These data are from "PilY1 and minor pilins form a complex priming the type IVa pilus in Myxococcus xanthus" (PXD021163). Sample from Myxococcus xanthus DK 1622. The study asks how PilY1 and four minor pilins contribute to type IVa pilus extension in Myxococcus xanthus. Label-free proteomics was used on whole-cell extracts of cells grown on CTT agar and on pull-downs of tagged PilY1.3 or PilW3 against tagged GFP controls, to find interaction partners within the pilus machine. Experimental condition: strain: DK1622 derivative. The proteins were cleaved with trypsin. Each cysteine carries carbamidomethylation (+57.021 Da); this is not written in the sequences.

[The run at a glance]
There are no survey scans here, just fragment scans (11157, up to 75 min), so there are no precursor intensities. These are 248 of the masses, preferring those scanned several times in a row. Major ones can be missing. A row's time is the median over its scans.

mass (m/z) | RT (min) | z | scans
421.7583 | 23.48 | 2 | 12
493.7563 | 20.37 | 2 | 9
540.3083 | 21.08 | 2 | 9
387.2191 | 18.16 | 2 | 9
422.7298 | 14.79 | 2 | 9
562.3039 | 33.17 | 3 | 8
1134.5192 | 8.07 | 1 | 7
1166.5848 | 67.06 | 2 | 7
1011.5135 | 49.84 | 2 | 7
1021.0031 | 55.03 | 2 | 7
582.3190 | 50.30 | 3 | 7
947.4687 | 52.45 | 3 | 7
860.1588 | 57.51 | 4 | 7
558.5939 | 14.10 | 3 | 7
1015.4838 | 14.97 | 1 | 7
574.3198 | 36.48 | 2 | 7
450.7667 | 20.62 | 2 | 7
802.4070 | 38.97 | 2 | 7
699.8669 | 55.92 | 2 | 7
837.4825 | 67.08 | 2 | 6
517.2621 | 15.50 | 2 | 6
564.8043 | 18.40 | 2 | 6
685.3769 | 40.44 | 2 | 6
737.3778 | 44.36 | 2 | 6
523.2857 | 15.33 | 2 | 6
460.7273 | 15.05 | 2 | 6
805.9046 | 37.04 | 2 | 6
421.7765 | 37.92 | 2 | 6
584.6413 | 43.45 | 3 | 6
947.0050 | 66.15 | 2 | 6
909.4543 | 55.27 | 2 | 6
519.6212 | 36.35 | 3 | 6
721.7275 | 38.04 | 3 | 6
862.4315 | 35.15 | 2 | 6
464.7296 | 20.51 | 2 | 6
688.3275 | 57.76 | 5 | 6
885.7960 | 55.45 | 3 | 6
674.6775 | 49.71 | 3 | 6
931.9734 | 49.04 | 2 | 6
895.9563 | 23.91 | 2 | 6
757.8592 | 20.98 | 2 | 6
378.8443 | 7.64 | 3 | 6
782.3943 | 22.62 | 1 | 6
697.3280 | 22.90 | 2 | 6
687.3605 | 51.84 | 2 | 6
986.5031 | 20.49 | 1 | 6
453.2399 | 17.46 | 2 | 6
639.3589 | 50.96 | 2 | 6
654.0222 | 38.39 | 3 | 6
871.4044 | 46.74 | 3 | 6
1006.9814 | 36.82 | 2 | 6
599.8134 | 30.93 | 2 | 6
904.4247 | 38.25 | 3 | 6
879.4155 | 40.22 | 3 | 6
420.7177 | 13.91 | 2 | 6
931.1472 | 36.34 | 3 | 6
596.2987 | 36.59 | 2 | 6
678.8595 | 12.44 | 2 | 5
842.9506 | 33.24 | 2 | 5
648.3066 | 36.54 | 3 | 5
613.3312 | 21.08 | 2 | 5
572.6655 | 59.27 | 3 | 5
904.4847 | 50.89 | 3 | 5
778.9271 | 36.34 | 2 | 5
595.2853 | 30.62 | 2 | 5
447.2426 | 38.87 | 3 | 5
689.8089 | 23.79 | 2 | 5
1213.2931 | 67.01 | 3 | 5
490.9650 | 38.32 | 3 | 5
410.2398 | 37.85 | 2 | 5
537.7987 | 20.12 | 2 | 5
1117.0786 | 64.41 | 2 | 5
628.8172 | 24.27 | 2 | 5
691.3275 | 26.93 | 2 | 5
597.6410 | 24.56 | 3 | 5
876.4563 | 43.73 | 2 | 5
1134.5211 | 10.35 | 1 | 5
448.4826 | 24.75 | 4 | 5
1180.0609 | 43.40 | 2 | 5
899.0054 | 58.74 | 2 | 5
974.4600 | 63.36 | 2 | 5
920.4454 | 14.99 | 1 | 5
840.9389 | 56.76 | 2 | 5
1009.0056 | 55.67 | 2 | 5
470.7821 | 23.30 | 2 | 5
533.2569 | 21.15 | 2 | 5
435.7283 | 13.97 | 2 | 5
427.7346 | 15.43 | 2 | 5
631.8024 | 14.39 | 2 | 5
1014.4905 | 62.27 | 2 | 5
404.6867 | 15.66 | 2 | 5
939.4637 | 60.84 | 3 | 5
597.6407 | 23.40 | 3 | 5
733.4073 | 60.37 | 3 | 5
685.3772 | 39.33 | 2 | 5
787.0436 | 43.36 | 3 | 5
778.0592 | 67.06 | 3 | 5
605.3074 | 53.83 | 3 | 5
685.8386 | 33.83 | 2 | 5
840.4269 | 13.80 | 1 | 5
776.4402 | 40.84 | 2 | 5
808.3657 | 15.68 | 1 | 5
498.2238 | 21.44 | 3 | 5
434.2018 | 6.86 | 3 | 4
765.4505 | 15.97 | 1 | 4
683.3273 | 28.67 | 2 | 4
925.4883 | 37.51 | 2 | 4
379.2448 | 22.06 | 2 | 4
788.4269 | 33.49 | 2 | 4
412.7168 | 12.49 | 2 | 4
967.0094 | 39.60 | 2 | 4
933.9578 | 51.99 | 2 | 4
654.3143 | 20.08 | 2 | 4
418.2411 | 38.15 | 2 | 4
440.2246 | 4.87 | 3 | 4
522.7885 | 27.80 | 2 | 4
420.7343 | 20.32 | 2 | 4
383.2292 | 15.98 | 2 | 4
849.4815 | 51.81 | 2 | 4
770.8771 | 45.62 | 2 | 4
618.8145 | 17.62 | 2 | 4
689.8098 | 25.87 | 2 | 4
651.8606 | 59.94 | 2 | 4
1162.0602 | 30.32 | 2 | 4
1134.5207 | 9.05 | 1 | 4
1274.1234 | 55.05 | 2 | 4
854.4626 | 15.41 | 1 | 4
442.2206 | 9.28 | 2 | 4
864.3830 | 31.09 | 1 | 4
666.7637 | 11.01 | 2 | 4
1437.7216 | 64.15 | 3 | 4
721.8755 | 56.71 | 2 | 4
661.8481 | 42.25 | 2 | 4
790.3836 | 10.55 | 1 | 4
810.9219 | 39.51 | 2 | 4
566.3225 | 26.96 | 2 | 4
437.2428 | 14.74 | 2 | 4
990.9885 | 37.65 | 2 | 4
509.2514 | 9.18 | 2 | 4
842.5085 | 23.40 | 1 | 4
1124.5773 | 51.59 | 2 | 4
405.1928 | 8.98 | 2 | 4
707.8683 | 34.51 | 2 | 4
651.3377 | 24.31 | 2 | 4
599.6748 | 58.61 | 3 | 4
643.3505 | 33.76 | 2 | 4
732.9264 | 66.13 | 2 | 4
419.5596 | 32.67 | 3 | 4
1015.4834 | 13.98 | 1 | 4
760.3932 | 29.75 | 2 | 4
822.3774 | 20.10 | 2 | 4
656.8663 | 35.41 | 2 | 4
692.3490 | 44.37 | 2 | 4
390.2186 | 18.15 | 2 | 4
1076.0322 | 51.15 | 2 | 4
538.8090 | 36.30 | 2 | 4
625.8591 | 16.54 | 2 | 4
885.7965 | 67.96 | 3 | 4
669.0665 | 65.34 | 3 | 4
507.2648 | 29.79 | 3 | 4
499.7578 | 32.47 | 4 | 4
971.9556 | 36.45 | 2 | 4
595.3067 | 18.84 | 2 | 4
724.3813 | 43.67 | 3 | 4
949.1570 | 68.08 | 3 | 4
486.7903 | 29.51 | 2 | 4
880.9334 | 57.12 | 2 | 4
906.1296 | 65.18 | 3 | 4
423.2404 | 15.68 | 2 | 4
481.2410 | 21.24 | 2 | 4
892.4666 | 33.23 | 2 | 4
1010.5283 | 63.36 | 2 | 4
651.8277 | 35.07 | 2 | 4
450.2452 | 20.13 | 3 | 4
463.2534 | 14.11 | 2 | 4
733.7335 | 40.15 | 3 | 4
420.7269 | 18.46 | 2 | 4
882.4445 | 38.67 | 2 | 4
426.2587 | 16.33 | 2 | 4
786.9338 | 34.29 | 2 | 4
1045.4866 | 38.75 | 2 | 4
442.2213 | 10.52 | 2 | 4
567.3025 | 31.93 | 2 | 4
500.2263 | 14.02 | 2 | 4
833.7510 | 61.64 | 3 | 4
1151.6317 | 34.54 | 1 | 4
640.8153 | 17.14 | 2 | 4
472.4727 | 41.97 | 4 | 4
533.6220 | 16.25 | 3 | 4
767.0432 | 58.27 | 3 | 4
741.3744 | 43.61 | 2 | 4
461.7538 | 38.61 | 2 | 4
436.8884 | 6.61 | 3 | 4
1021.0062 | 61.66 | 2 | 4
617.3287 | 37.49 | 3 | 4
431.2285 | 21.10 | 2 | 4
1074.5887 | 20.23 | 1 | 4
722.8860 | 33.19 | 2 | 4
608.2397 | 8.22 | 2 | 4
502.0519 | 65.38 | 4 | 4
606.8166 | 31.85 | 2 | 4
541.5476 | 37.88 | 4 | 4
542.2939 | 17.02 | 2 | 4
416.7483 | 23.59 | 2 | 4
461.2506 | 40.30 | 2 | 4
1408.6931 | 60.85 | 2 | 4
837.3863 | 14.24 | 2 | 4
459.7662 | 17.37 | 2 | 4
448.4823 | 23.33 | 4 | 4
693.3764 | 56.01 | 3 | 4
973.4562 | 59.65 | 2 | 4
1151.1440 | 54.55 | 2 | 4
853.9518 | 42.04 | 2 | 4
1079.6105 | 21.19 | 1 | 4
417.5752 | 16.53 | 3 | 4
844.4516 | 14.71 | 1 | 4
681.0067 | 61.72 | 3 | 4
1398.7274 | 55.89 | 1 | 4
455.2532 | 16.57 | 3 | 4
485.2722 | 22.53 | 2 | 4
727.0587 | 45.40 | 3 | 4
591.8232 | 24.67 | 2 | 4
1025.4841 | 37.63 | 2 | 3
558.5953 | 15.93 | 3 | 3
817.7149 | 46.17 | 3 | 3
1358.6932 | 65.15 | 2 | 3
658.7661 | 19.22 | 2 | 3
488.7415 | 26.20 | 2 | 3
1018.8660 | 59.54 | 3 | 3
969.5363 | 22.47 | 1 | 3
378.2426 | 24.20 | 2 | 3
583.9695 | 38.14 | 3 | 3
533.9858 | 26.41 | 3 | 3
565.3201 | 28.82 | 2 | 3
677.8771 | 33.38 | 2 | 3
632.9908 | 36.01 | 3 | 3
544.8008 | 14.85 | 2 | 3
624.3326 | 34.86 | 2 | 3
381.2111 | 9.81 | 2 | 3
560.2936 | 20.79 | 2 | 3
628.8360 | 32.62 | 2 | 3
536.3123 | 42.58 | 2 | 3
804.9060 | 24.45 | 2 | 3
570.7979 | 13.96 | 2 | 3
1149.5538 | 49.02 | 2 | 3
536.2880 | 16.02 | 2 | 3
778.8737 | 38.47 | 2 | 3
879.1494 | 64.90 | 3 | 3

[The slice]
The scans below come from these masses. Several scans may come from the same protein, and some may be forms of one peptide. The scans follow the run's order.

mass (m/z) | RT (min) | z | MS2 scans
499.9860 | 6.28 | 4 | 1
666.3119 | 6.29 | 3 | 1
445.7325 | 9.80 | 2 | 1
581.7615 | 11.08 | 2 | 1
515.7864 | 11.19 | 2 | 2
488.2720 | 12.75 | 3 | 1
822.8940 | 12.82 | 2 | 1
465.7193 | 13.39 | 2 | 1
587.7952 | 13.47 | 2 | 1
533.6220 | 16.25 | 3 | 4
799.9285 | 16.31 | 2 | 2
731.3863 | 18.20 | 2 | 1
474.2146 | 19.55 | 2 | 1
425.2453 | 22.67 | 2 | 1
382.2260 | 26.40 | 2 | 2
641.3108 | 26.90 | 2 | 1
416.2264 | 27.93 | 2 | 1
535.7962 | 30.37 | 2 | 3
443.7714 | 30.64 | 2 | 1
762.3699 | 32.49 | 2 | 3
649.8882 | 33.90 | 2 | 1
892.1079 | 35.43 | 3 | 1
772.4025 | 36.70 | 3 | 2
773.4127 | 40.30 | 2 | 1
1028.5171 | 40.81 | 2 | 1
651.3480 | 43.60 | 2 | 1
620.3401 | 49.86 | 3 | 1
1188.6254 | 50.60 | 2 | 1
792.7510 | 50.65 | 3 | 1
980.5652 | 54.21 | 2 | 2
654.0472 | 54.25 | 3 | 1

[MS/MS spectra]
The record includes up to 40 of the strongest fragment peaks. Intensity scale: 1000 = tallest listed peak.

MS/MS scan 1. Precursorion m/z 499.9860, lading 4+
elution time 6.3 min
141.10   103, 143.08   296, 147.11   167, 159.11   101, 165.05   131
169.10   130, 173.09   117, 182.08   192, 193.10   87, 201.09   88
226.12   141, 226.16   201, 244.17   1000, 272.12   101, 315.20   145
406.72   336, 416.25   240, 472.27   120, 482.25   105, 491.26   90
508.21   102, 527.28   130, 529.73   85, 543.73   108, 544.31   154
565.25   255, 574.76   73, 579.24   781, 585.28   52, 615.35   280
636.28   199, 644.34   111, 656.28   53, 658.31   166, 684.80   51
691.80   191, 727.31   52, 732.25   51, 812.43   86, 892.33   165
Best hit: AAEADCHHPPAPQAQTAPK
Match probability: 99%
Source protein: DUF4920 domain-containing protein (MXAN_1455, Q1DCB1)
Marked peaks: 244.17 = y2; 579.24 = b11^2; 143.08 = b2; 615.35 = y6; 416.25 = y4; 226.16 = y2-18; 691.80 = b13^2; 147.11 = y1; 892.33 = b8; 544.31 = y5; 315.20 = y3; 226.12 = internal-PQ; 527.28 = y5-17; 169.10 = internal-PA; 173.09 = internal-TA; 543.73 = b10^2; 141.10 = internal-PA-28; 272.12 = b3; 491.26 = internal-PPAPQ; 201.09 = internal-AE; 727.31 = b14^2

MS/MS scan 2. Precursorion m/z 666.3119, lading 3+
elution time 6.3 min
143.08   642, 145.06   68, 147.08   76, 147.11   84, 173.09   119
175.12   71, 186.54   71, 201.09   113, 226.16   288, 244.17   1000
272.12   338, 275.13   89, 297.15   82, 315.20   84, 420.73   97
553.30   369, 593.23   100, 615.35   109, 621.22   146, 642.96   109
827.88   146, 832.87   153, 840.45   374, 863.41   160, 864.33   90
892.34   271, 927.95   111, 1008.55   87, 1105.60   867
Same neutral mass as scan 1, in a different charge state and at about the same time. Shared peaks include that scan's b2, b3, b8, y1, y2, y3 and y6.
Best hit: AAEADCHHPPAPQAQTAPK
Match probability: 99%
Source protein: DUF4920 domain-containing protein (MXAN_1455, Q1DCB1)
Marked peaks: 244.17 = y2; 1105.60 = y11; 143.08 = b2; 840.45 = y8; 553.30 = y11^2; 272.12 = b3; 226.16 = y2-18; 892.34 = b8; 863.41 = y16^2; 832.87 = b16-18^2; 827.88 = y15^2; 173.09 = internal-TA; 201.09 = internal-AE; 927.95 = y17^2; 615.35 = y6; 420.73 = y8^2; 275.13 = internal-HH; 1008.55 = y10; 147.11 = y1; 315.20 = y3; 297.15 = internal-APQ

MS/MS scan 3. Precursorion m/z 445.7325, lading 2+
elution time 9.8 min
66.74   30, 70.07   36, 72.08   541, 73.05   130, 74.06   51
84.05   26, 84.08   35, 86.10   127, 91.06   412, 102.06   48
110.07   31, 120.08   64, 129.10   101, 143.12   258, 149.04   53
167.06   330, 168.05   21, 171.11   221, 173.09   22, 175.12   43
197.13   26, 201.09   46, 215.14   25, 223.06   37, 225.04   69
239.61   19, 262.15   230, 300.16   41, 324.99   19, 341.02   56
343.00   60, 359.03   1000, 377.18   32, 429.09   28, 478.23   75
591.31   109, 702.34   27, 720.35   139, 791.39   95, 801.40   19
Best hit: VAELTDSR
Match probability: 99%
Source protein: DUF4920 domain-containing protein (MXAN_1455, Q1DCB1)
Marked peaks: 72.08 = imm V; 143.12 = a2; 262.15 = y2; 171.11 = b2; 720.35 = y6; 86.10 = imm L/I; 591.31 = y5; 791.39 = y7; 478.23 = y4; 74.06 = imm T; 102.06 = imm E; 201.09 = internal-AE; 175.12 = y1; 300.16 = b3; 377.18 = y3; 702.34 = y6-18; 84.05 = imm E-18; 197.13 = internal-LT-18; 215.14 = internal-LT; 173.09 = internal-AE-28; 239.61 = y4^2

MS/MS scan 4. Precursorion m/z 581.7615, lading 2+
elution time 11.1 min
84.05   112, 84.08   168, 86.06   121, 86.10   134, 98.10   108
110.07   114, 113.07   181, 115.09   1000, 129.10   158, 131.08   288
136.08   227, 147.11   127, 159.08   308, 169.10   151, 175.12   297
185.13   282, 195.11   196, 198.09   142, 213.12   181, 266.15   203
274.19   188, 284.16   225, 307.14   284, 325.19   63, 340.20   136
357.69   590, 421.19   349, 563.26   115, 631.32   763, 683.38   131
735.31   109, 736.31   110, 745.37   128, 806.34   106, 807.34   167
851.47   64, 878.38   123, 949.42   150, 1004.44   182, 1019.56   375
Best hit: GTGDSNPLNCK
Match probability: 99%
Source protein: Hydrolase, alpha/beta fold family (MXAN_6828, Q1CXC8)
Marked peaks: 631.32 = y5; 421.19 = y3; 159.08 = b2; 131.08 = a2; 307.14 = y2; 1004.44 = y9; 84.08 = imm K-17; 129.10 = y1-18; 198.09 = b3-18; 86.10 = imm L/I; 745.37 = y6; 147.11 = y1; 325.19 = internal-NPL

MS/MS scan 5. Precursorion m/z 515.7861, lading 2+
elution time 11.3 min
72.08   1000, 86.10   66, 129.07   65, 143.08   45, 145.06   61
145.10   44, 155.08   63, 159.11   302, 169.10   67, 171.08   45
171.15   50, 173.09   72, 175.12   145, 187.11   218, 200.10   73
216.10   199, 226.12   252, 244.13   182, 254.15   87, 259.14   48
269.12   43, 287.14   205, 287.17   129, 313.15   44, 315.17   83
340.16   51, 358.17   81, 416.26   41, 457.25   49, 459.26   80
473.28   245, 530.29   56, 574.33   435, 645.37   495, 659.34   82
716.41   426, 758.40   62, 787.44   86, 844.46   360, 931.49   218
Best hit: VSGAAATGGALR
Match probability: 99%
Source protein: AsmA family protein (MXAN_0182, Q1DFV8)
Marked peaks: 72.08 = imm V; 645.37 = y7; 574.33 = y6; 716.41 = y8; 844.46 = y10; 159.11 = a2; 226.12 = b3-18; 473.28 = y5; 931.49 = y11; 187.11 = b2; 287.14 = internal-SGAA; 216.10 = internal-SGA; 244.13 = b3; 175.12 = y1; 287.17 = a4; 787.44 = y9; 315.17 = b4; 200.10 = internal-GAA; 173.09 = internal-AT; 169.10 = b2-18; 86.10 = imm L/I; 129.07 = internal-GA; 155.08 = internal-AT-18; 145.06 = internal-SG; 143.08 = internal-AA; 145.10 = internal-AT-28; 416.26 = y4

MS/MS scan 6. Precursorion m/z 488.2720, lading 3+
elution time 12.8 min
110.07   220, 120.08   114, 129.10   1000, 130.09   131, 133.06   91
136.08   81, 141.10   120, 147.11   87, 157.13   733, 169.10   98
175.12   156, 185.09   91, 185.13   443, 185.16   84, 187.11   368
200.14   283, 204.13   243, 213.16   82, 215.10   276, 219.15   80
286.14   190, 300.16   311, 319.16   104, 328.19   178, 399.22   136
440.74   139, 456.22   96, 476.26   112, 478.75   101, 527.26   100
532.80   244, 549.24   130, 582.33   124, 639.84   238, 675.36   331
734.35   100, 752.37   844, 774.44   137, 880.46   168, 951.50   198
Best hit: LADVLAKPQAHDGK
Match probability: 99%
Source protein: DUF4920 domain-containing protein (MXAN_1455, Q1DCB1)
Marked peaks: 129.10 = y1-18; 752.37 = y7; 157.13 = a2; 185.13 = b2; 187.11 = y2-17; 675.36 = y13^2; 300.16 = b3; 200.14 = internal-AK; 215.10 = internal-DV; 532.80 = y10^2; 204.13 = y2; 639.84 = y12^2; 110.07 = imm H; 951.50 = y9; 286.14 = internal-ADV; 328.19 = internal-DVL; 880.46 = y8; 440.74 = y8^2; 399.22 = b4; 130.09 = y1-17; 549.24 = internal-PQAHD; 582.33 = y11^2; 476.26 = y9^2; 319.16 = y3; 527.26 = y5; 734.35 = y7-18; 456.22 = y4; 147.11 = y1; 185.16 = internal-VL-28; 213.16 = internal-VL

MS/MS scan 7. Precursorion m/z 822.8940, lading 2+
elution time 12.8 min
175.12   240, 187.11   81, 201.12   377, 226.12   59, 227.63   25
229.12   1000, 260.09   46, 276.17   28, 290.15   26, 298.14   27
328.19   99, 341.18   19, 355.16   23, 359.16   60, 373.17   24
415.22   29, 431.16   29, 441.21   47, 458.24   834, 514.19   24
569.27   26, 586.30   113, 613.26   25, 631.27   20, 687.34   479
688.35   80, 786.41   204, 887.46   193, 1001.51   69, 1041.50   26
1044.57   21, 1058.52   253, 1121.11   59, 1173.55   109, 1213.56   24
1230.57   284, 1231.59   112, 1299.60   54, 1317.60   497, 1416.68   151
Best hit: VEVSGDGNTVTQPADR
Match probability: 99%
Source protein: Bacterial Ig-like domain (Group 1)/fibronectin type III domain protein (MXAN_5837, Q1D049)
Marked peaks: 229.12 = b2; 458.24 = y4; 1317.60 = y13; 687.34 = y6; 201.12 = a2; 1230.57 = y12; 1058.52 = y10; 175.12 = y1; 786.41 = y7; 887.46 = y8; 1416.68 = y14; 586.30 = y5; 1173.55 = y11; 328.19 = b3; 187.11 = internal-VS; 1001.51 = y9; 359.16 = internal-VSGD; 226.12 = internal-QP; 1299.60 = y13-18; 441.21 = y4-17; 260.09 = internal-SGD; 415.22 = b4; 290.15 = y2; 569.27 = y5-17; 1213.56 = y12-17; 373.17 = internal-EVSG

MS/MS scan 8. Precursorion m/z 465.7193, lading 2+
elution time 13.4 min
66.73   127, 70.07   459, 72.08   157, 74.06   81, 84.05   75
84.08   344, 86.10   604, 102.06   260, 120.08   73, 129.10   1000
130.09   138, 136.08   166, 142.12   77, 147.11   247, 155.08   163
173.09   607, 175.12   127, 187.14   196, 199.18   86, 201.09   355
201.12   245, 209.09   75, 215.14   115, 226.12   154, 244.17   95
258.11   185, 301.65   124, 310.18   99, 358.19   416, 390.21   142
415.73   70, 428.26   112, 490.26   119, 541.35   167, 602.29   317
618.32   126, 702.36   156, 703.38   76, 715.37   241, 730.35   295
Best hit: AEGAPDGWK
Match probability: 99%
Source protein: DUF4920 domain-containing protein (MXAN_1455, Q1DCB1)
Marked peaks: 129.10 = y1-18; 173.09 = a2; 70.07 = imm P; 201.09 = b2; 84.08 = imm K-17; 602.29 = y5; 730.35 = y7; 102.06 = imm E; 147.11 = y1; 258.11 = b3; 226.12 = internal-GAP; 390.21 = y3; 130.09 = y1-17; 301.65 = y5^2; 84.05 = imm E-18

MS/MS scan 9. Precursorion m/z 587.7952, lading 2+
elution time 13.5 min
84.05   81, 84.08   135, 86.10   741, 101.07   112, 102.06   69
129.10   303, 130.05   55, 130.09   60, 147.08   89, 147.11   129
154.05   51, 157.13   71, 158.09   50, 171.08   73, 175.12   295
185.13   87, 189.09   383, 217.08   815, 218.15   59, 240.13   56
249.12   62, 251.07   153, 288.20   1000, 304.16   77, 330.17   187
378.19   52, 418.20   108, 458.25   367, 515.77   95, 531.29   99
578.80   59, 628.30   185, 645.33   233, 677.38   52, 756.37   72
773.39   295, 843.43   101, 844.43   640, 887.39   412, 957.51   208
Best hit: SEIAQNLNER picked at isotope +1
Match probability: 90%
Source protein: PilO (pilO, Q306N4)
Marked peaks: 217.08 = b2; 86.10 = imm L/I; 844.43 = y7; 189.09 = a2; 175.12 = y1; 773.39 = y6; 645.33 = y5; 957.51 = y8; 330.17 = b3; 628.30 = y5-17; 101.07 = imm Q; 418.20 = y3; 531.29 = y4; 185.13 = internal-IA; 84.05 = imm E-18; 304.16 = y2; 756.37 = y6-17; 157.13 = internal-IA-28; 102.06 = imm E; 378.19 = y6-18^2; 158.09 = y1-17

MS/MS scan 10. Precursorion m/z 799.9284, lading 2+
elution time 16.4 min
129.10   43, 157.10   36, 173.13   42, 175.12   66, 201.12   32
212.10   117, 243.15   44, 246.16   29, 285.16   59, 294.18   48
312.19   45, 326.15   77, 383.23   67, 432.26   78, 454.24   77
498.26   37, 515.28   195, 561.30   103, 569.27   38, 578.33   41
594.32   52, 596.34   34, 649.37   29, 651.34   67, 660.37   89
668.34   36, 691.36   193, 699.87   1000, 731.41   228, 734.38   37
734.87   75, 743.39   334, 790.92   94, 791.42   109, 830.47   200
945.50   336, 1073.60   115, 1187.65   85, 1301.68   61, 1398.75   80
Best hit: ISPNNKDVAVESVAR
Match probability: 99%
Source protein: Transporter, MotA/TolQ/ExbB proton channel family (MXAN_1448, Q1DCB8)
Marked peaks: 699.87 = y13^2; 945.50 = y9; 743.39 = y14^2; 731.41 = y7; 830.47 = y8; 691.36 = y13-17^2; 212.10 = internal-PN; 1073.60 = y10; 791.42 = precursor-17^2; 561.30 = y5; 790.92 = precursor-18^2; 660.37 = y6; 1187.65 = y11; 1398.75 = y13; 432.26 = y4; 326.15 = internal-PNN; 454.24 = internal-PNNK; 734.87 = y14-17^2; 651.34 = y12^2; 175.12 = y1; 1301.68 = y12; 594.32 = y11^2; 243.15 = internal-NK; 173.13 = a2; 569.27 = internal-PNNKD; 734.38 = y14-18^2; 668.34 = internal-PNNKDV; 201.12 = b2; 246.16 = y2

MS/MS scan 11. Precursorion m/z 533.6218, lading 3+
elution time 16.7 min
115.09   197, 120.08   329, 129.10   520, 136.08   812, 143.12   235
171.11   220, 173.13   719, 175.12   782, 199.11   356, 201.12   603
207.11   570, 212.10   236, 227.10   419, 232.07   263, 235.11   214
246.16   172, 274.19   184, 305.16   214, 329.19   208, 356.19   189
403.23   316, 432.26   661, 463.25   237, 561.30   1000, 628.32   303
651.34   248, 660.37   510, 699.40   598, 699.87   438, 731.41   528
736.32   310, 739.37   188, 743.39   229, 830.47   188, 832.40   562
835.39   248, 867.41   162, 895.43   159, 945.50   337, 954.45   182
The same neutral mass as scan 10, at another charge and at about the same time. Shared peaks include scan 10's y5, y6, y7, y8, y9, y12^2, y13^2 and y14^2.
Best hit: ISPNNKDVAVESVAR
Match probability: 99%
Source protein: Transporter, MotA/TolQ/ExbB proton channel family (MXAN_1448, Q1DCB8)
Marked peaks: 561.30 = y5; 175.12 = y1; 173.13 = a2; 432.26 = y4; 201.12 = b2; 731.41 = y7; 660.37 = y6; 699.87 = y13^2; 945.50 = y9; 651.34 = y12^2; 212.10 = internal-PN; 143.12 = internal-VA-28; 743.39 = y14^2; 171.11 = internal-VA; 830.47 = y8; 246.16 = y2

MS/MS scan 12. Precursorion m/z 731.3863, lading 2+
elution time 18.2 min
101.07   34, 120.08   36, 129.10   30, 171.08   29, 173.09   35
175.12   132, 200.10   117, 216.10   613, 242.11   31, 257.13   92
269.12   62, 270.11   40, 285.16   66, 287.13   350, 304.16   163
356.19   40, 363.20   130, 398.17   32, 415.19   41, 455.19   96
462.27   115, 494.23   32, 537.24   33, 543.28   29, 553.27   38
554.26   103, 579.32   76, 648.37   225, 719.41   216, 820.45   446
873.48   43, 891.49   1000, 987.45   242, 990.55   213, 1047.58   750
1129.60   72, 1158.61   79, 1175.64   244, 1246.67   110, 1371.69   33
Best hit: TNAQGVATASVVSTR
Match probability: 99%
Source protein: Bacterial Ig-like domain (Group 1)/fibronectin type III domain protein (MXAN_5837, Q1D049)
Marked peaks: 891.49 = y9; 1047.58 = y11; 216.10 = b2; 820.45 = y8; 287.13 = b3; 1175.64 = y12; 648.37 = y6; 719.41 = y7; 990.55 = y10; 175.12 = y1; 363.20 = y3; 200.10 = internal-AQ; 462.27 = y4; 1246.67 = y13; 554.26 = b6-17; 455.19 = b5-17; 257.13 = internal-AQG; 1158.61 = y12-17; 579.32 = y12-18^2; 285.16 = internal-QGV; 269.12 = b3-18; 873.48 = y9-18; 415.19 = b4; 270.11 = b3-17; 356.19 = internal-AQGV; 553.27 = b6-18; 173.09 = internal-AT; 101.07 = imm Q; 398.17 = b4-17

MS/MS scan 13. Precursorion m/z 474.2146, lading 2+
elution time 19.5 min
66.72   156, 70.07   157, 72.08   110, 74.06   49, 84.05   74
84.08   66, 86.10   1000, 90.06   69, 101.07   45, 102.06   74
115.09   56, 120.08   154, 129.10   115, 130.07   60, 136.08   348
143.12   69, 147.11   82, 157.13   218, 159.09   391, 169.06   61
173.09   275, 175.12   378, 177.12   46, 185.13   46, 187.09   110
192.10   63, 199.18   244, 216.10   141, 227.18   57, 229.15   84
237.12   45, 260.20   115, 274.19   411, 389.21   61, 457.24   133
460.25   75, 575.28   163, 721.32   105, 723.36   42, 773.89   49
Best hit: EGWDADVR
Match probability: 99%
Source protein: Hydrolase, alpha/beta fold family (MXAN_6828, Q1CXC8)
Marked peaks: 274.19 = y2; 159.09 = imm W; 175.12 = y1; 575.28 = y5; 72.08 = imm V; 460.25 = y4; 84.05 = imm E-18; 102.06 = a1; 389.21 = y3; 169.06 = b2-18

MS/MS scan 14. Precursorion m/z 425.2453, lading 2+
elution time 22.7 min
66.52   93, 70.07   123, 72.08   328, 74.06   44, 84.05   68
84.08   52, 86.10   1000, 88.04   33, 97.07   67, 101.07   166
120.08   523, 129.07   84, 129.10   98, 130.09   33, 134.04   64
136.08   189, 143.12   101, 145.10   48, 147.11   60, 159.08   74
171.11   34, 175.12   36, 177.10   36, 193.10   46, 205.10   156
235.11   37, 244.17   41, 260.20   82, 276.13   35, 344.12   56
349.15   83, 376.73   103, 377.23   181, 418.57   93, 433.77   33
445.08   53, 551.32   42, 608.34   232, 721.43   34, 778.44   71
Best hit: AGLGYQLK
Match probability: 99%
Source protein: Bacterial Ig-like domain (Group 1)/fibronectin type III domain protein (MXAN_5837, Q1D049)
Marked peaks: 86.10 = imm L/I; 608.34 = y5; 136.08 = imm Y; 101.07 = a2; 143.12 = internal-GL-28; 129.10 = y1-18; 129.07 = b2; 349.15 = internal-GYQ; 260.20 = y2; 778.44 = y7; 84.05 = imm Q-17; 147.11 = y1; 84.08 = imm K-17; 551.32 = y4; 171.11 = internal-GL; 721.43 = y6; 130.09 = y1-17

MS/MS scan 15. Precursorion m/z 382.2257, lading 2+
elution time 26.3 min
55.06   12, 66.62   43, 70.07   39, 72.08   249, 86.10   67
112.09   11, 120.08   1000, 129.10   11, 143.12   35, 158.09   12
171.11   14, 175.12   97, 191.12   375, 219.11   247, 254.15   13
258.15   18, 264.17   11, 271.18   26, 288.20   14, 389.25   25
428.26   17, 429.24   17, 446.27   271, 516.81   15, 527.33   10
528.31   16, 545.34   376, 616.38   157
Best hit: FAVGTLR
Match probability: 99%
Source protein: AsmA family protein (MXAN_0182, Q1DFV8)
Marked peaks: 120.08 = imm F; 545.34 = y5; 191.12 = a2; 446.27 = y4; 72.08 = imm V; 219.11 = b2; 616.38 = y6; 175.12 = y1; 86.10 = imm L/I; 143.12 = internal-AV-28; 271.18 = y2-17; 389.25 = y3; 258.15 = internal-VGT; 428.26 = y4-18; 429.24 = y4-17; 528.31 = y5-17; 288.20 = y2; 171.11 = internal-AV; 158.09 = y1-17; 112.09 = imm R-17; 264.17 = y5-18^2; 527.33 = y5-18

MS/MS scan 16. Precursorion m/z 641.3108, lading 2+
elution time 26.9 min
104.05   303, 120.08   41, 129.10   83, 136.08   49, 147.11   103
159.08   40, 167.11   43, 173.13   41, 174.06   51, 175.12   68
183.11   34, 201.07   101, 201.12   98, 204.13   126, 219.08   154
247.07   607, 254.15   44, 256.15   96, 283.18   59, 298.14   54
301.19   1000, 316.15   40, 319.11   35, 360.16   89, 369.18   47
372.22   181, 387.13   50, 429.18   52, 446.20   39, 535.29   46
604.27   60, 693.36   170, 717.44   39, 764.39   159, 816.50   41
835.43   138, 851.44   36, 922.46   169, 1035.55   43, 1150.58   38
Best hit: MDLSAAGTYAPGK
Match probability: 99%
Source protein: AsmA family protein (MXAN_0182, Q1DFV8)
Marked peaks: 301.19 = y3; 247.07 = b2; 104.05 = imm M; 372.22 = y4; 693.36 = y7; 922.46 = y10; 764.39 = y8; 219.08 = a2; 835.43 = y9; 204.13 = y2; 147.11 = y1; 201.12 = internal-LS; 360.16 = b3; 129.10 = y1-18; 283.18 = y3-18; 298.14 = internal-DLS-18; 429.18 = b4-18; 136.08 = imm Y; 535.29 = y5; 1035.55 = y11; 173.13 = internal-LS-28; 159.08 = internal-SA; 316.15 = internal-DLS; 1150.58 = y12; 183.11 = internal-LS-18

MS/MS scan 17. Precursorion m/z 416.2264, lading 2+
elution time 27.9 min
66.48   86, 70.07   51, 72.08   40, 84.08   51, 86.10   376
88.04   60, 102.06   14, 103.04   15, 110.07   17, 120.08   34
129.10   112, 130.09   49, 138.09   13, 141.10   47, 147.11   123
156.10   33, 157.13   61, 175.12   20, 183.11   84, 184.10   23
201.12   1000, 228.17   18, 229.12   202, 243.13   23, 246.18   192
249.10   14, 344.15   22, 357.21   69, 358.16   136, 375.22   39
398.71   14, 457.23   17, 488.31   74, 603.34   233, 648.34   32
Best hit: DLDIEVK
Match probability: 99%
Source protein: AsmA family protein (MXAN_0182, Q1DFV8)
Marked peaks: 201.12 = a2; 86.10 = imm L/I; 603.34 = y5; 229.12 = b2; 246.18 = y2; 358.16 = internal-DIE; 147.11 = y1; 129.10 = y1-18; 488.31 = y4; 357.21 = y3-18; 88.04 = a1; 84.08 = imm K-17; 130.09 = y1-17; 72.08 = imm V; 375.22 = y3; 243.13 = internal-IE; 344.15 = b3; 228.17 = y2-18; 457.23 = b4; 102.06 = imm E

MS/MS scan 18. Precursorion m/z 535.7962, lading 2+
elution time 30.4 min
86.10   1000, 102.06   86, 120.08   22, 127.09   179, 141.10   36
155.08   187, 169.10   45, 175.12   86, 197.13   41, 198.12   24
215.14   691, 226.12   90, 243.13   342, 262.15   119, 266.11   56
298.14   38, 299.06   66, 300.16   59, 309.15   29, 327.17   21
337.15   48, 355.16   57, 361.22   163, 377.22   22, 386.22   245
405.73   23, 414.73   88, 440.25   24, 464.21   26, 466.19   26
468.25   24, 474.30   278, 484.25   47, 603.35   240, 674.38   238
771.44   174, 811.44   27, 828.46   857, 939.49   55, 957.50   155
Best hit: LEGPAELVSR
Match probability: 99%
Source protein: Lipoprotein (MXAN_0022, Q1DGB8)
Marked peaks: 86.10 = imm L/I; 828.46 = y8; 215.14 = a2; 243.13 = b2; 474.30 = y4; 386.22 = y7^2; 603.35 = y5; 674.38 = y6; 155.08 = internal-GP; 127.09 = internal-GP-28; 771.44 = y7; 361.22 = y3; 957.50 = y9; 262.15 = y2; 226.12 = internal-GPA; 414.73 = y8^2; 102.06 = imm E; 175.12 = y1; 300.16 = b3; 355.16 = internal-EGPA; 939.49 = y9-18; 169.10 = internal-PA; 298.14 = internal-PAE; 141.10 = internal-PA-28; 468.25 = b5; 440.25 = a5; 405.73 = y8-18^2; 377.22 = y7-18^2

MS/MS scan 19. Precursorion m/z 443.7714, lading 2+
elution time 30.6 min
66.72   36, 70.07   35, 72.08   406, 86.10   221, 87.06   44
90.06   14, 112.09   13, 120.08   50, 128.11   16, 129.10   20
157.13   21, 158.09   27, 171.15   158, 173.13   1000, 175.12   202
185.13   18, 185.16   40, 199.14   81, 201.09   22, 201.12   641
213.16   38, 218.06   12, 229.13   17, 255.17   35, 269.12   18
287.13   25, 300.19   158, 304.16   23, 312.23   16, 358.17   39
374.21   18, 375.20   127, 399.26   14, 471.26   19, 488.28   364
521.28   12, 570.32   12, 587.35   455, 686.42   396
Best hit: SLVVLAER
Match probability: 99%
Source protein: Transporter, MotA/TolQ/ExbB proton channel family (MXAN_1448, Q1DCB8)
Marked peaks: 173.13 = a2; 201.12 = b2; 587.35 = y5; 72.08 = imm V; 686.42 = y6; 488.28 = y4; 86.10 = imm L/I; 175.12 = y1; 171.15 = internal-VV-28; 300.19 = b3; 375.20 = y3; 199.14 = internal-VV; 185.16 = internal-LV-28; 358.17 = y3-17; 213.16 = internal-LV; 158.09 = y1-17; 287.13 = y2-17; 304.16 = y2; 201.09 = internal-AE; 157.13 = internal-LA-28; 471.26 = y4-17; 185.13 = internal-LA; 312.23 = internal-LVV; 399.26 = b4; 112.09 = imm R-17; 570.32 = y5-17

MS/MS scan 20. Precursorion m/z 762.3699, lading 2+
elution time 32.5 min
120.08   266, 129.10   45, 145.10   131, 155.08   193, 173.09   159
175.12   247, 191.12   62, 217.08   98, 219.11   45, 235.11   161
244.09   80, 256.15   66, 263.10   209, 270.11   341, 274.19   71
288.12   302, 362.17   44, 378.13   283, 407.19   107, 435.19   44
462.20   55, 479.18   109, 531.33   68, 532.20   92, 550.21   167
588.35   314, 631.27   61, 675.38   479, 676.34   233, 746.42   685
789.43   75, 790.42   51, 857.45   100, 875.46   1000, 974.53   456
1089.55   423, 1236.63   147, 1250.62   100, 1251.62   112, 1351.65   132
Best hit: ATDFDVEASGGSIVR
Match probability: 99%
Source protein: Lipoprotein (MXAN_0022, Q1DGB8)
Marked peaks: 875.46 = y9; 746.42 = y8; 675.38 = y7; 974.53 = y10; 1089.55 = y11; 270.11 = b3-18; 588.35 = y6; 288.12 = b3; 378.13 = internal-DFD; 120.08 = imm F; 175.12 = y1; 263.10 = internal-DF; 155.08 = b2-18; 550.21 = b5; 235.11 = internal-DF-28; 173.09 = b2; 1236.63 = y12; 1351.65 = y13; 145.10 = a2; 479.18 = internal-TDFD; 407.19 = a4; 857.45 = y9-18; 217.08 = internal-TD; 532.20 = b5-18; 274.19 = y2; 531.33 = y5; 631.27 = b6-18; 362.17 = internal-FDV; 435.19 = b4

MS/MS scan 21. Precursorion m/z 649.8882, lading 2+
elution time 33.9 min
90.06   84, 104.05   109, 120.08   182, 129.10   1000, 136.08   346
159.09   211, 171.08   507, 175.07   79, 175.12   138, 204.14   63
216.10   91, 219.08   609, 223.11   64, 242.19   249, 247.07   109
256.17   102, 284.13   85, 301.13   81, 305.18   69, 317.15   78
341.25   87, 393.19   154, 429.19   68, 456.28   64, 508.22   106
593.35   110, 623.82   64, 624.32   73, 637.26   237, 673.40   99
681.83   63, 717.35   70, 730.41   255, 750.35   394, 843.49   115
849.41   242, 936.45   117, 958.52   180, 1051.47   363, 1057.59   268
Best hit: LKVDLGPASLTGK
Match probability: 99%
Source protein: AsmA family protein (MXAN_0182, Q1DFV8)
Marked peaks: 129.10 = y1-18; 1057.59 = y11; 730.41 = y8; 242.19 = b2; 958.52 = y10; 843.49 = y9; 593.35 = y12^2; 673.40 = y7; 341.25 = b3; 305.18 = y3; 456.28 = b4; 204.14 = y2

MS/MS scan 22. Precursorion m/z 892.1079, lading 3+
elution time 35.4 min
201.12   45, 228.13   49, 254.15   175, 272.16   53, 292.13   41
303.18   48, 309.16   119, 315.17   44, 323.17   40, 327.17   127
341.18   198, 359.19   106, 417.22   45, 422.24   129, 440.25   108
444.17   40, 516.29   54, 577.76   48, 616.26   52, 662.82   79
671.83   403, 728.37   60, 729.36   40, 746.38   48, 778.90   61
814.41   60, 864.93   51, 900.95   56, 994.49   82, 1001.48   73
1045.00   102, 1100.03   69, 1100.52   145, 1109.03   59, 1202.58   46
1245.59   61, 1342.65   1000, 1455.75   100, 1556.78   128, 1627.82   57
Best hit: GTLSVQSSDATATLPGGHTFTEVNAGR
Match probability: 99%
Source protein: Bacterial Ig-like domain (Group 1)/fibronectin type III domain protein (MXAN_5837, Q1D049)
Marked peaks: 1342.65 = y13; 671.83 = y13^2; 341.18 = b4-18; 254.15 = b3-18; 1100.52 = b12-18; 1556.78 = y15; 440.25 = b5-18; 359.19 = b4; 1045.00 = y21^2; 1455.75 = y14; 994.49 = y9; 662.82 = y13-18^2; 1001.48 = y20^2; 1100.03 = y22-18^2; 778.90 = y15^2; 1245.59 = y12; 728.37 = y14^2; 814.41 = y16^2; 1109.03 = y22^2; 1627.82 = y16; 516.29 = y5; 272.16 = b3; 864.93 = y17^2; 228.13 = internal-VQ; 746.38 = y7; 303.18 = y3; 201.12 = internal-LS; 417.22 = y4; 315.17 = internal-SVQ; 729.36 = y7-17; 323.17 = y6^2

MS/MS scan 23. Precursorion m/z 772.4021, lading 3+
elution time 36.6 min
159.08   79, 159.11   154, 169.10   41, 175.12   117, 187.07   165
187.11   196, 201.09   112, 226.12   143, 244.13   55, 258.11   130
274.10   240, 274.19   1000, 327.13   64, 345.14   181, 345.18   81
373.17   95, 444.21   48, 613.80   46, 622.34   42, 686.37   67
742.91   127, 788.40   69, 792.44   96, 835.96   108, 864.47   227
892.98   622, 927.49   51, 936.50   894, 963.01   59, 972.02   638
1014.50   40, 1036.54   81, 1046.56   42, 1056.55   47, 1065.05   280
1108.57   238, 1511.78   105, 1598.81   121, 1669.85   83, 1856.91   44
Best hit: VSGEASGGSVLQLVSRPSQSDVR
Match probability: 99%
Source protein: Lipoprotein (MXAN_0022, Q1DGB8)
Marked peaks: 274.19 = y2; 936.50 = y18^2; 972.02 = y19^2; 892.98 = y17^2; 1065.05 = y21^2; 274.10 = internal-SGE; 1108.57 = y22^2; 864.47 = y16^2; 187.11 = b2; 345.14 = internal-SGEA; 187.07 = internal-GE; 159.11 = a2; 226.12 = b3-18; 258.11 = internal-GEA; 742.91 = y13^2; 175.12 = y1; 201.09 = internal-EA; 835.96 = y15^2; 792.44 = y14^2; 373.17 = b4; 1036.54 = y20^2; 345.18 = a4; 159.08 = internal-AS; 788.40 = y7; 686.37 = y12^2; 963.01 = y19-18^2; 244.13 = b3; 927.49 = y18-18^2; 444.21 = b5; 622.34 = y11^2; 169.10 = b2-18; 1014.50 = y9-17

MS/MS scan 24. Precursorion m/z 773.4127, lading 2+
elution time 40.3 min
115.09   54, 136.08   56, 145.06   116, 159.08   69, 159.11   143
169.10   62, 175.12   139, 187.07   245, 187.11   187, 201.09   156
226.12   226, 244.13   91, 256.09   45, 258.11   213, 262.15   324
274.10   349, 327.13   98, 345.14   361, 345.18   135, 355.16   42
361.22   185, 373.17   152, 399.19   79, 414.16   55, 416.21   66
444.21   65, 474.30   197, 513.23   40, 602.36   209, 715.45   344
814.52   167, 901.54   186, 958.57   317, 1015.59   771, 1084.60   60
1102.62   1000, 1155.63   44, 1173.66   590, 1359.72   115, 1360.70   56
Compared with scan 23, this peptide measures about 769.37 Da lighter. The peaks in common include scan 23's b2, b3, b4, b5 and y1.
Best hit: VSGEASGGSVLQLVSR
Match probability: 99%
Source protein: Lipoprotein (MXAN_0022, Q1DGB8)
Marked peaks: 1102.62 = y11; 1015.59 = y10; 1173.66 = y12; 345.14 = internal-SGEA; 274.10 = internal-SGE; 715.45 = y6; 262.15 = y2; 958.57 = y9; 187.07 = internal-GE; 226.12 = b3-18; 258.11 = internal-GEA; 602.36 = y5; 474.30 = y4; 187.11 = b2; 901.54 = y8; 361.22 = y3; 814.52 = y7; 201.09 = internal-EA; 373.17 = b4; 159.11 = a2; 175.12 = y1; 345.18 = a4; 145.06 = internal-SG; 1359.72 = y14; 244.13 = b3; 159.08 = internal-AS; 416.21 = a5; 444.21 = b5; 169.10 = b2-18; 1084.60 = y11-18; 256.09 = internal-SGE-18; 355.16 = b4-18; 513.23 = b6-18

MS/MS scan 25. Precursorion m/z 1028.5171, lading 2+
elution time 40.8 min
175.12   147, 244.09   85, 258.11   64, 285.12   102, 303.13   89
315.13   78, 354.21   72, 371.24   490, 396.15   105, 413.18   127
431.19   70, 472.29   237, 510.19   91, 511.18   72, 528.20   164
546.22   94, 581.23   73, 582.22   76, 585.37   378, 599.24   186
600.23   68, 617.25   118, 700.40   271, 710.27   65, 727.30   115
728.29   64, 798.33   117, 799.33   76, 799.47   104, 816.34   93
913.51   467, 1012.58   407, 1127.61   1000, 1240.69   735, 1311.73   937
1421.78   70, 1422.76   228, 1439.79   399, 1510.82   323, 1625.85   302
Best hit: GSGTQDAQAIDVNVDLTPVR
Match probability: 99%
Source protein: AsmA family protein (MXAN_0182, Q1DFV8)
Marked peaks: 1127.61 = y10; 1311.73 = y12; 1240.69 = y11; 371.24 = y3; 913.51 = y8; 1012.58 = y9; 1439.79 = y13; 585.37 = y5; 1510.82 = y14; 1625.85 = y15; 700.40 = y6; 472.29 = y4; 1422.76 = y13-17; 599.24 = b7-18; 528.20 = b6-18; 175.12 = y1; 413.18 = b5-18; 617.25 = b7; 798.33 = b9-18; 727.30 = b8-18; 799.47 = y7; 285.12 = b4-18; 546.22 = b6; 816.34 = b9; 303.13 = b4; 244.09 = internal-QD; 315.13 = internal-QDA; 799.33 = b9-17; 354.21 = y3-17; 431.19 = b5; 1421.78 = y13-18; 728.29 = b8-17

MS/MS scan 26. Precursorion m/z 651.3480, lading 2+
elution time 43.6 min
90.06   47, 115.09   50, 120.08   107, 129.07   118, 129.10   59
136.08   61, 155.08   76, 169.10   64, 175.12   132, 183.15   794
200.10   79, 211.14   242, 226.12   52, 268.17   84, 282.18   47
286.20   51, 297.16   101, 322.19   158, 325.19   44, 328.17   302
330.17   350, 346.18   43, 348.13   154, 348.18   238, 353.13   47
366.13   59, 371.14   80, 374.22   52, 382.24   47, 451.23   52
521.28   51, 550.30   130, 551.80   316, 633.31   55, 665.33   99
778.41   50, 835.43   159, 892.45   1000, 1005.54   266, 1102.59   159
Best hit: AGAPIGGLDVEFR
Match probability: 99%
Source protein: Bacterial Ig-like domain (Group 1)/fibronectin type III domain protein (MXAN_5837, Q1D049)
Marked peaks: 892.45 = y8; 183.15 = internal-PI-28; 551.80 = y10^2; 1005.54 = y9; 211.14 = internal-PI; 835.43 = y7; 1102.59 = y10; 322.19 = y2; 175.12 = y1; 550.30 = y4; 129.07 = b2; 120.08 = imm F; 297.16 = b4; 665.33 = y5; 268.17 = internal-PIG; 200.10 = b3; 169.10 = internal-AP; 451.23 = y3; 226.12 = internal-GAP; 778.41 = y6; 282.18 = internal-API; 325.19 = internal-PIGG

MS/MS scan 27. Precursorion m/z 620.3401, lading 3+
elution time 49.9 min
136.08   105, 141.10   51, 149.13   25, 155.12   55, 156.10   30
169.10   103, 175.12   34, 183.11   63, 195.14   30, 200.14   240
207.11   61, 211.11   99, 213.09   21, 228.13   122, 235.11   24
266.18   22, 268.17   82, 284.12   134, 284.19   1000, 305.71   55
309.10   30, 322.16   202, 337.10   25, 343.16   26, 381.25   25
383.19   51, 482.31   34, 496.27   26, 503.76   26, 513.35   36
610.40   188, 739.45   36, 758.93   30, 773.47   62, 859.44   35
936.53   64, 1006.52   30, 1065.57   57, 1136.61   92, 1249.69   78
Best hit: NLDPAVLAEYYPPLRK
Match probability: 99%
Source protein: AsmA family protein (MXAN_0182, Q1DFV8)
Marked peaks: 200.14 = a2; 610.40 = y5; 284.12 = internal-DPA; 228.13 = b2; 136.08 = imm Y; 211.11 = b2-17; 1136.61 = y9; 268.17 = internal-PAV; 1249.69 = y10; 936.53 = y7; 773.47 = y6; 1065.57 = y8; 305.71 = y5^2; 383.19 = internal-DPAV; 513.35 = y4; 758.93 = y13^2; 343.16 = b3; 381.25 = internal-PAVL

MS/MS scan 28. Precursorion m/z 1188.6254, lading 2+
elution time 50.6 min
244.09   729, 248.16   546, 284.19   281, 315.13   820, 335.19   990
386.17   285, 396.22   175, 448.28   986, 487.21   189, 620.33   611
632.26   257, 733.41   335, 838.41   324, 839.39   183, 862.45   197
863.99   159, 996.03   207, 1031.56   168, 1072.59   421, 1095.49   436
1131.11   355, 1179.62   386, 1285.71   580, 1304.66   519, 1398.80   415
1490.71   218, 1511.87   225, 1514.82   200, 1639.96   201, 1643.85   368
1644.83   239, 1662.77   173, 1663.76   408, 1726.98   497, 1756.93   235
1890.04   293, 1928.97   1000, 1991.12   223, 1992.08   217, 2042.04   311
Best hit: DQAATYSQLLGRPIEIGDISTK
Match probability: 99%
Source protein: AsmA family protein (MXAN_0182, Q1DFV8)
Marked peaks: 1928.97 = b18; 335.19 = y3; 448.28 = y4; 315.13 = b3; 244.09 = b2; 620.33 = y6; 1285.71 = y12; 248.16 = y2; 1304.66 = b12; 1726.98 = y16; 1072.59 = y10; 1398.80 = y13; 1179.62 = precursor-18^2; 1643.85 = b15; 1131.11 = y21^2; 733.41 = y7; 2042.04 = b19; 1890.04 = y17; 386.17 = b4; 632.26 = b6-18; 1756.93 = b16; 1511.87 = y14; 996.03 = y18^2; 862.45 = y8; 487.21 = b5; 1031.56 = y19^2; 863.99 = y16^2

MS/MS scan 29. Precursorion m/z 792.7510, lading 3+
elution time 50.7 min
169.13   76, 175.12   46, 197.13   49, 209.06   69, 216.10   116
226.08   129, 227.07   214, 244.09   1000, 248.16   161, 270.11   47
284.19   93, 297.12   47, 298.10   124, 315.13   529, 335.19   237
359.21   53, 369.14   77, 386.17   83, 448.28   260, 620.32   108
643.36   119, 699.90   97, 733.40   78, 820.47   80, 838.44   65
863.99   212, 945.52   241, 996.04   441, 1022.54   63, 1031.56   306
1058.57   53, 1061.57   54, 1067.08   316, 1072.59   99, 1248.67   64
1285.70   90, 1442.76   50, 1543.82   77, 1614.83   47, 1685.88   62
Same neutral mass as scan 28, at another charge and at about the same time. Recurring here: scan 28's y4, y6, y7, y10, y12, y16^2, y18^2 and y19^2.
Best hit: DQAATYSQLLGRPIEIGDISTK
Match probability: 99%
Source protein: AsmA family protein (MXAN_0182, Q1DFV8)
Marked peaks: 244.09 = b2; 315.13 = b3; 996.04 = y18^2; 1067.08 = y20^2; 1031.56 = y19^2; 448.28 = y4; 945.52 = y17^2; 335.19 = y3; 227.07 = b2-17; 863.99 = y16^2; 248.16 = y2; 226.08 = b2-18; 298.10 = b3-17; 643.36 = y12^2; 216.10 = a2; 620.32 = y6; 1072.59 = y10; 699.90 = y13^2; 1285.70 = y12; 386.17 = b4; 820.47 = y15^2; 733.40 = y7; 369.14 = b4-17; 1058.57 = y20-17^2; 297.12 = b3-18

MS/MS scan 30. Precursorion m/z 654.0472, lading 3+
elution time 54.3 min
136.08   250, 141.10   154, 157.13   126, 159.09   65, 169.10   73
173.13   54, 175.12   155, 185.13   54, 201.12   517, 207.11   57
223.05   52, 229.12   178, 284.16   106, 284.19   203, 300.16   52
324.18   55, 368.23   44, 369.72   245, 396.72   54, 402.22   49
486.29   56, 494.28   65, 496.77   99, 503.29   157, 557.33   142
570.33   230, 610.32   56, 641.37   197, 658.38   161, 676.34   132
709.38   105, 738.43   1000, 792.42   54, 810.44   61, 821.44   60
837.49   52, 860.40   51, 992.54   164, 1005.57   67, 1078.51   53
Best hit: TPVGAPSVTLSLVPAGGAPLR
Match probability: 90%
Source protein: Bacterial Ig-like domain (Group 1)/fibronectin type III domain protein (MXAN_5837, Q1D049)
Marked peaks: 738.43 = y8; 201.12 = internal-VT; 369.72 = y8^2; 570.33 = y6; 641.37 = y7; 992.54 = b11-18; 175.12 = y1; 141.10 = internal-AP-28; 284.16 = internal-PSV; 709.38 = b8; 169.10 = internal-AP; 810.44 = b9; 610.32 = b7; 792.42 = b9-18; 173.13 = internal-VT-28; 837.49 = y9; 368.23 = y3-17

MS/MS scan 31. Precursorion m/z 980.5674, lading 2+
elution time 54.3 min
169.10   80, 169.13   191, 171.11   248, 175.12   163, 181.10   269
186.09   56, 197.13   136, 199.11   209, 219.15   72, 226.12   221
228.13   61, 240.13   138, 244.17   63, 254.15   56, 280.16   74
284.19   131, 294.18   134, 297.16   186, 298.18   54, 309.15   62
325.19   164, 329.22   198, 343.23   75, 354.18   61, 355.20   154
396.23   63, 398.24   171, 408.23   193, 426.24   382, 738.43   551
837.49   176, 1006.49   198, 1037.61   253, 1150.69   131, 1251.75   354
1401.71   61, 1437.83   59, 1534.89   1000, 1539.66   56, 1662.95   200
The same neutral mass as scan 30, in a different charge state and at about the same time. Shared peaks include that scan's y1, y8 and y9.
Best hit: TPVGAPSVTLSLVPAGGAPLR
Match probability: 99%
Source protein: Bacterial Ig-like domain (Group 1)/fibronectin type III domain protein (MXAN_5837, Q1D049)
Marked peaks: 1534.89 = y16; 738.43 = y8; 426.24 = b5; 1251.75 = y13; 181.10 = b2-18; 1037.61 = y11; 171.11 = a2; 226.12 = internal-GAP; 199.11 = b2; 1662.95 = y18; 408.23 = b5-18; 169.13 = internal-PV-28; 837.49 = y9; 398.24 = a5; 325.19 = internal-PVGA; 175.12 = y1; 355.20 = b4; 197.13 = internal-PV; 1150.69 = y12; 169.10 = internal-AP; 280.16 = b3-18; 354.18 = internal-PAGGA; 228.13 = internal-VGA; 1437.83 = y15; 186.09 = internal-AGG; 254.15 = internal-PVG; 298.18 = b3

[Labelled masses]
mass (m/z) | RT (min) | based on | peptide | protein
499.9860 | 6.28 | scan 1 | AAEADCHHPPAPQAQTAPK | DUF4920 domain-containing protein (Q1DCB1)
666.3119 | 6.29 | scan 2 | AAEADCHHPPAPQAQTAPK | DUF4920 domain-containing protein (Q1DCB1)
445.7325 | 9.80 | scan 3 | VAELTDSR | DUF4920 domain-containing protein (Q1DCB1)
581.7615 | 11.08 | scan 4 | GTGDSNPLNCK | Hydrolase, alpha/beta fold family (Q1CXC8)
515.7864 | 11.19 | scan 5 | VSGAAATGGALR | AsmA family protein (Q1DFV8)
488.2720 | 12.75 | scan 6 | LADVLAKPQAHDGK | DUF4920 domain-containing protein (Q1DCB1)
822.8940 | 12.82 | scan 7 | VEVSGDGNTVTQPADR | Bacterial Ig-like domain (Group 1)/fibronectin type III domain protein (Q1D049)
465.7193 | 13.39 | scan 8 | AEGAPDGWK | DUF4920 domain-containing protein (Q1DCB1)
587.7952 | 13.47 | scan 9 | SEIAQNLNER picked at isotope +1 | pilO
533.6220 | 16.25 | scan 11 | ISPNNKDVAVESVAR | Transporter, MotA/TolQ/ExbB proton channel family (Q1DCB8)
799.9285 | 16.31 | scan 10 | ISPNNKDVAVESVAR | Transporter, MotA/TolQ/ExbB proton channel family (Q1DCB8)
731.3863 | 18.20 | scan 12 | TNAQGVATASVVSTR | Bacterial Ig-like domain (Group 1)/fibronectin type III domain protein (Q1D049)
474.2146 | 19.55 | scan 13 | EGWDADVR | Hydrolase, alpha/beta fold family (Q1CXC8)
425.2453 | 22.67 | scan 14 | AGLGYQLK | Bacterial Ig-like domain (Group 1)/fibronectin type III domain protein (Q1D049)
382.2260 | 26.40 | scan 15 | FAVGTLR | AsmA family protein (Q1DFV8)
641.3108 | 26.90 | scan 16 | MDLSAAGTYAPGK | AsmA family protein (Q1DFV8)
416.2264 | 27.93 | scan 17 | DLDIEVK | AsmA family protein (Q1DFV8)
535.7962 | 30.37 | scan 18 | LEGPAELVSR | Lipoprotein (Q1DGB8)
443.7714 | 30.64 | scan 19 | SLVVLAER | Transporter, MotA/TolQ/ExbB proton channel family (Q1DCB8)
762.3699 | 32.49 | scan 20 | ATDFDVEASGGSIVR | Lipoprotein (Q1DGB8)
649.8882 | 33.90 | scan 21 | LKVDLGPASLTGK | AsmA family protein (Q1DFV8)
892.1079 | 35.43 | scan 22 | GTLSVQSSDATATLPGGHTFTEVNAGR | Bacterial Ig-like domain (Group 1)/fibronectin type III domain protein (Q1D049)
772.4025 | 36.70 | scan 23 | VSGEASGGSVLQLVSRPSQSDVR | Lipoprotein (Q1DGB8)
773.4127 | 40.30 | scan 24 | VSGEASGGSVLQLVSR | Lipoprotein (Q1DGB8)
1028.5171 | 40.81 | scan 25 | GSGTQDAQAIDVNVDLTPVR | AsmA family protein (Q1DFV8)
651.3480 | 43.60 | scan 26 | AGAPIGGLDVEFR | Bacterial Ig-like domain (Group 1)/fibronectin type III domain protein (Q1D049)
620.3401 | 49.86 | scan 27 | NLDPAVLAEYYPPLRK | AsmA family protein (Q1DFV8)
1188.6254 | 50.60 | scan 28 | DQAATYSQLLGRPIEIGDISTK | AsmA family protein (Q1DFV8)
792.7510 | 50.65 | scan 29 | DQAATYSQLLGRPIEIGDISTK | AsmA family protein (Q1DFV8)
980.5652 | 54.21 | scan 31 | TPVGAPSVTLSLVPAGGAPLR | Bacterial Ig-like domain (Group 1)/fibronectin type III domain protein (Q1D049)
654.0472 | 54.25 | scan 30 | TPVGAPSVTLSLVPAGGAPLR | Bacterial Ig-like domain (Group 1)/fibronectin type III domain protein (Q1D049)

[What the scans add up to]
- Scans 1, 2, 3, 6 and 8: 4 peptides of DUF4920 domain-containing protein (MXAN_1455, Q1DCB1). These scans cover residues 65-92, 107-120 and 180-187 of its 220 residues.
- Scans 4 and 13: 2 peptides of Hydrolase, alpha/beta fold family (MXAN_6828, Q1CXC8). These scans cover residues 137-147 and 173-180 of its 505 residues.
- Scans 5, 15, 16, 17, 21, 25, 27, 28 and 29: 8 peptides of AsmA family protein (MXAN_0182, Q1DFV8). These scans cover residues 44-65, 196-202, 335-347, 369-384, 400-419, 440-451, 477-489 and 577-583 of its 900 residues.
- Scans 7, 12, 14, 22, 26, 30 and 31: 6 peptides of Bacterial Ig-like domain (Group 1)/fibronectin type III domain protein (MXAN_5837, Q1D049). These scans cover residues 86-116, 162-174, 224-231, 289-315 and 387-407 of its 1854 residues.
- Scans 10, 11 and 19: 2 peptides of Transporter, MotA/TolQ/ExbB proton channel family (MXAN_1448, Q1DCB8). These scans cover residues 30-37 and 92-106 of its 227 residues.
- Scans 18, 20, 23 and 24: 4 peptides of Lipoprotein (MXAN_0022, Q1DGB8). These scans cover residues 78-87, 180-194 and 222-244 of its 255 residues.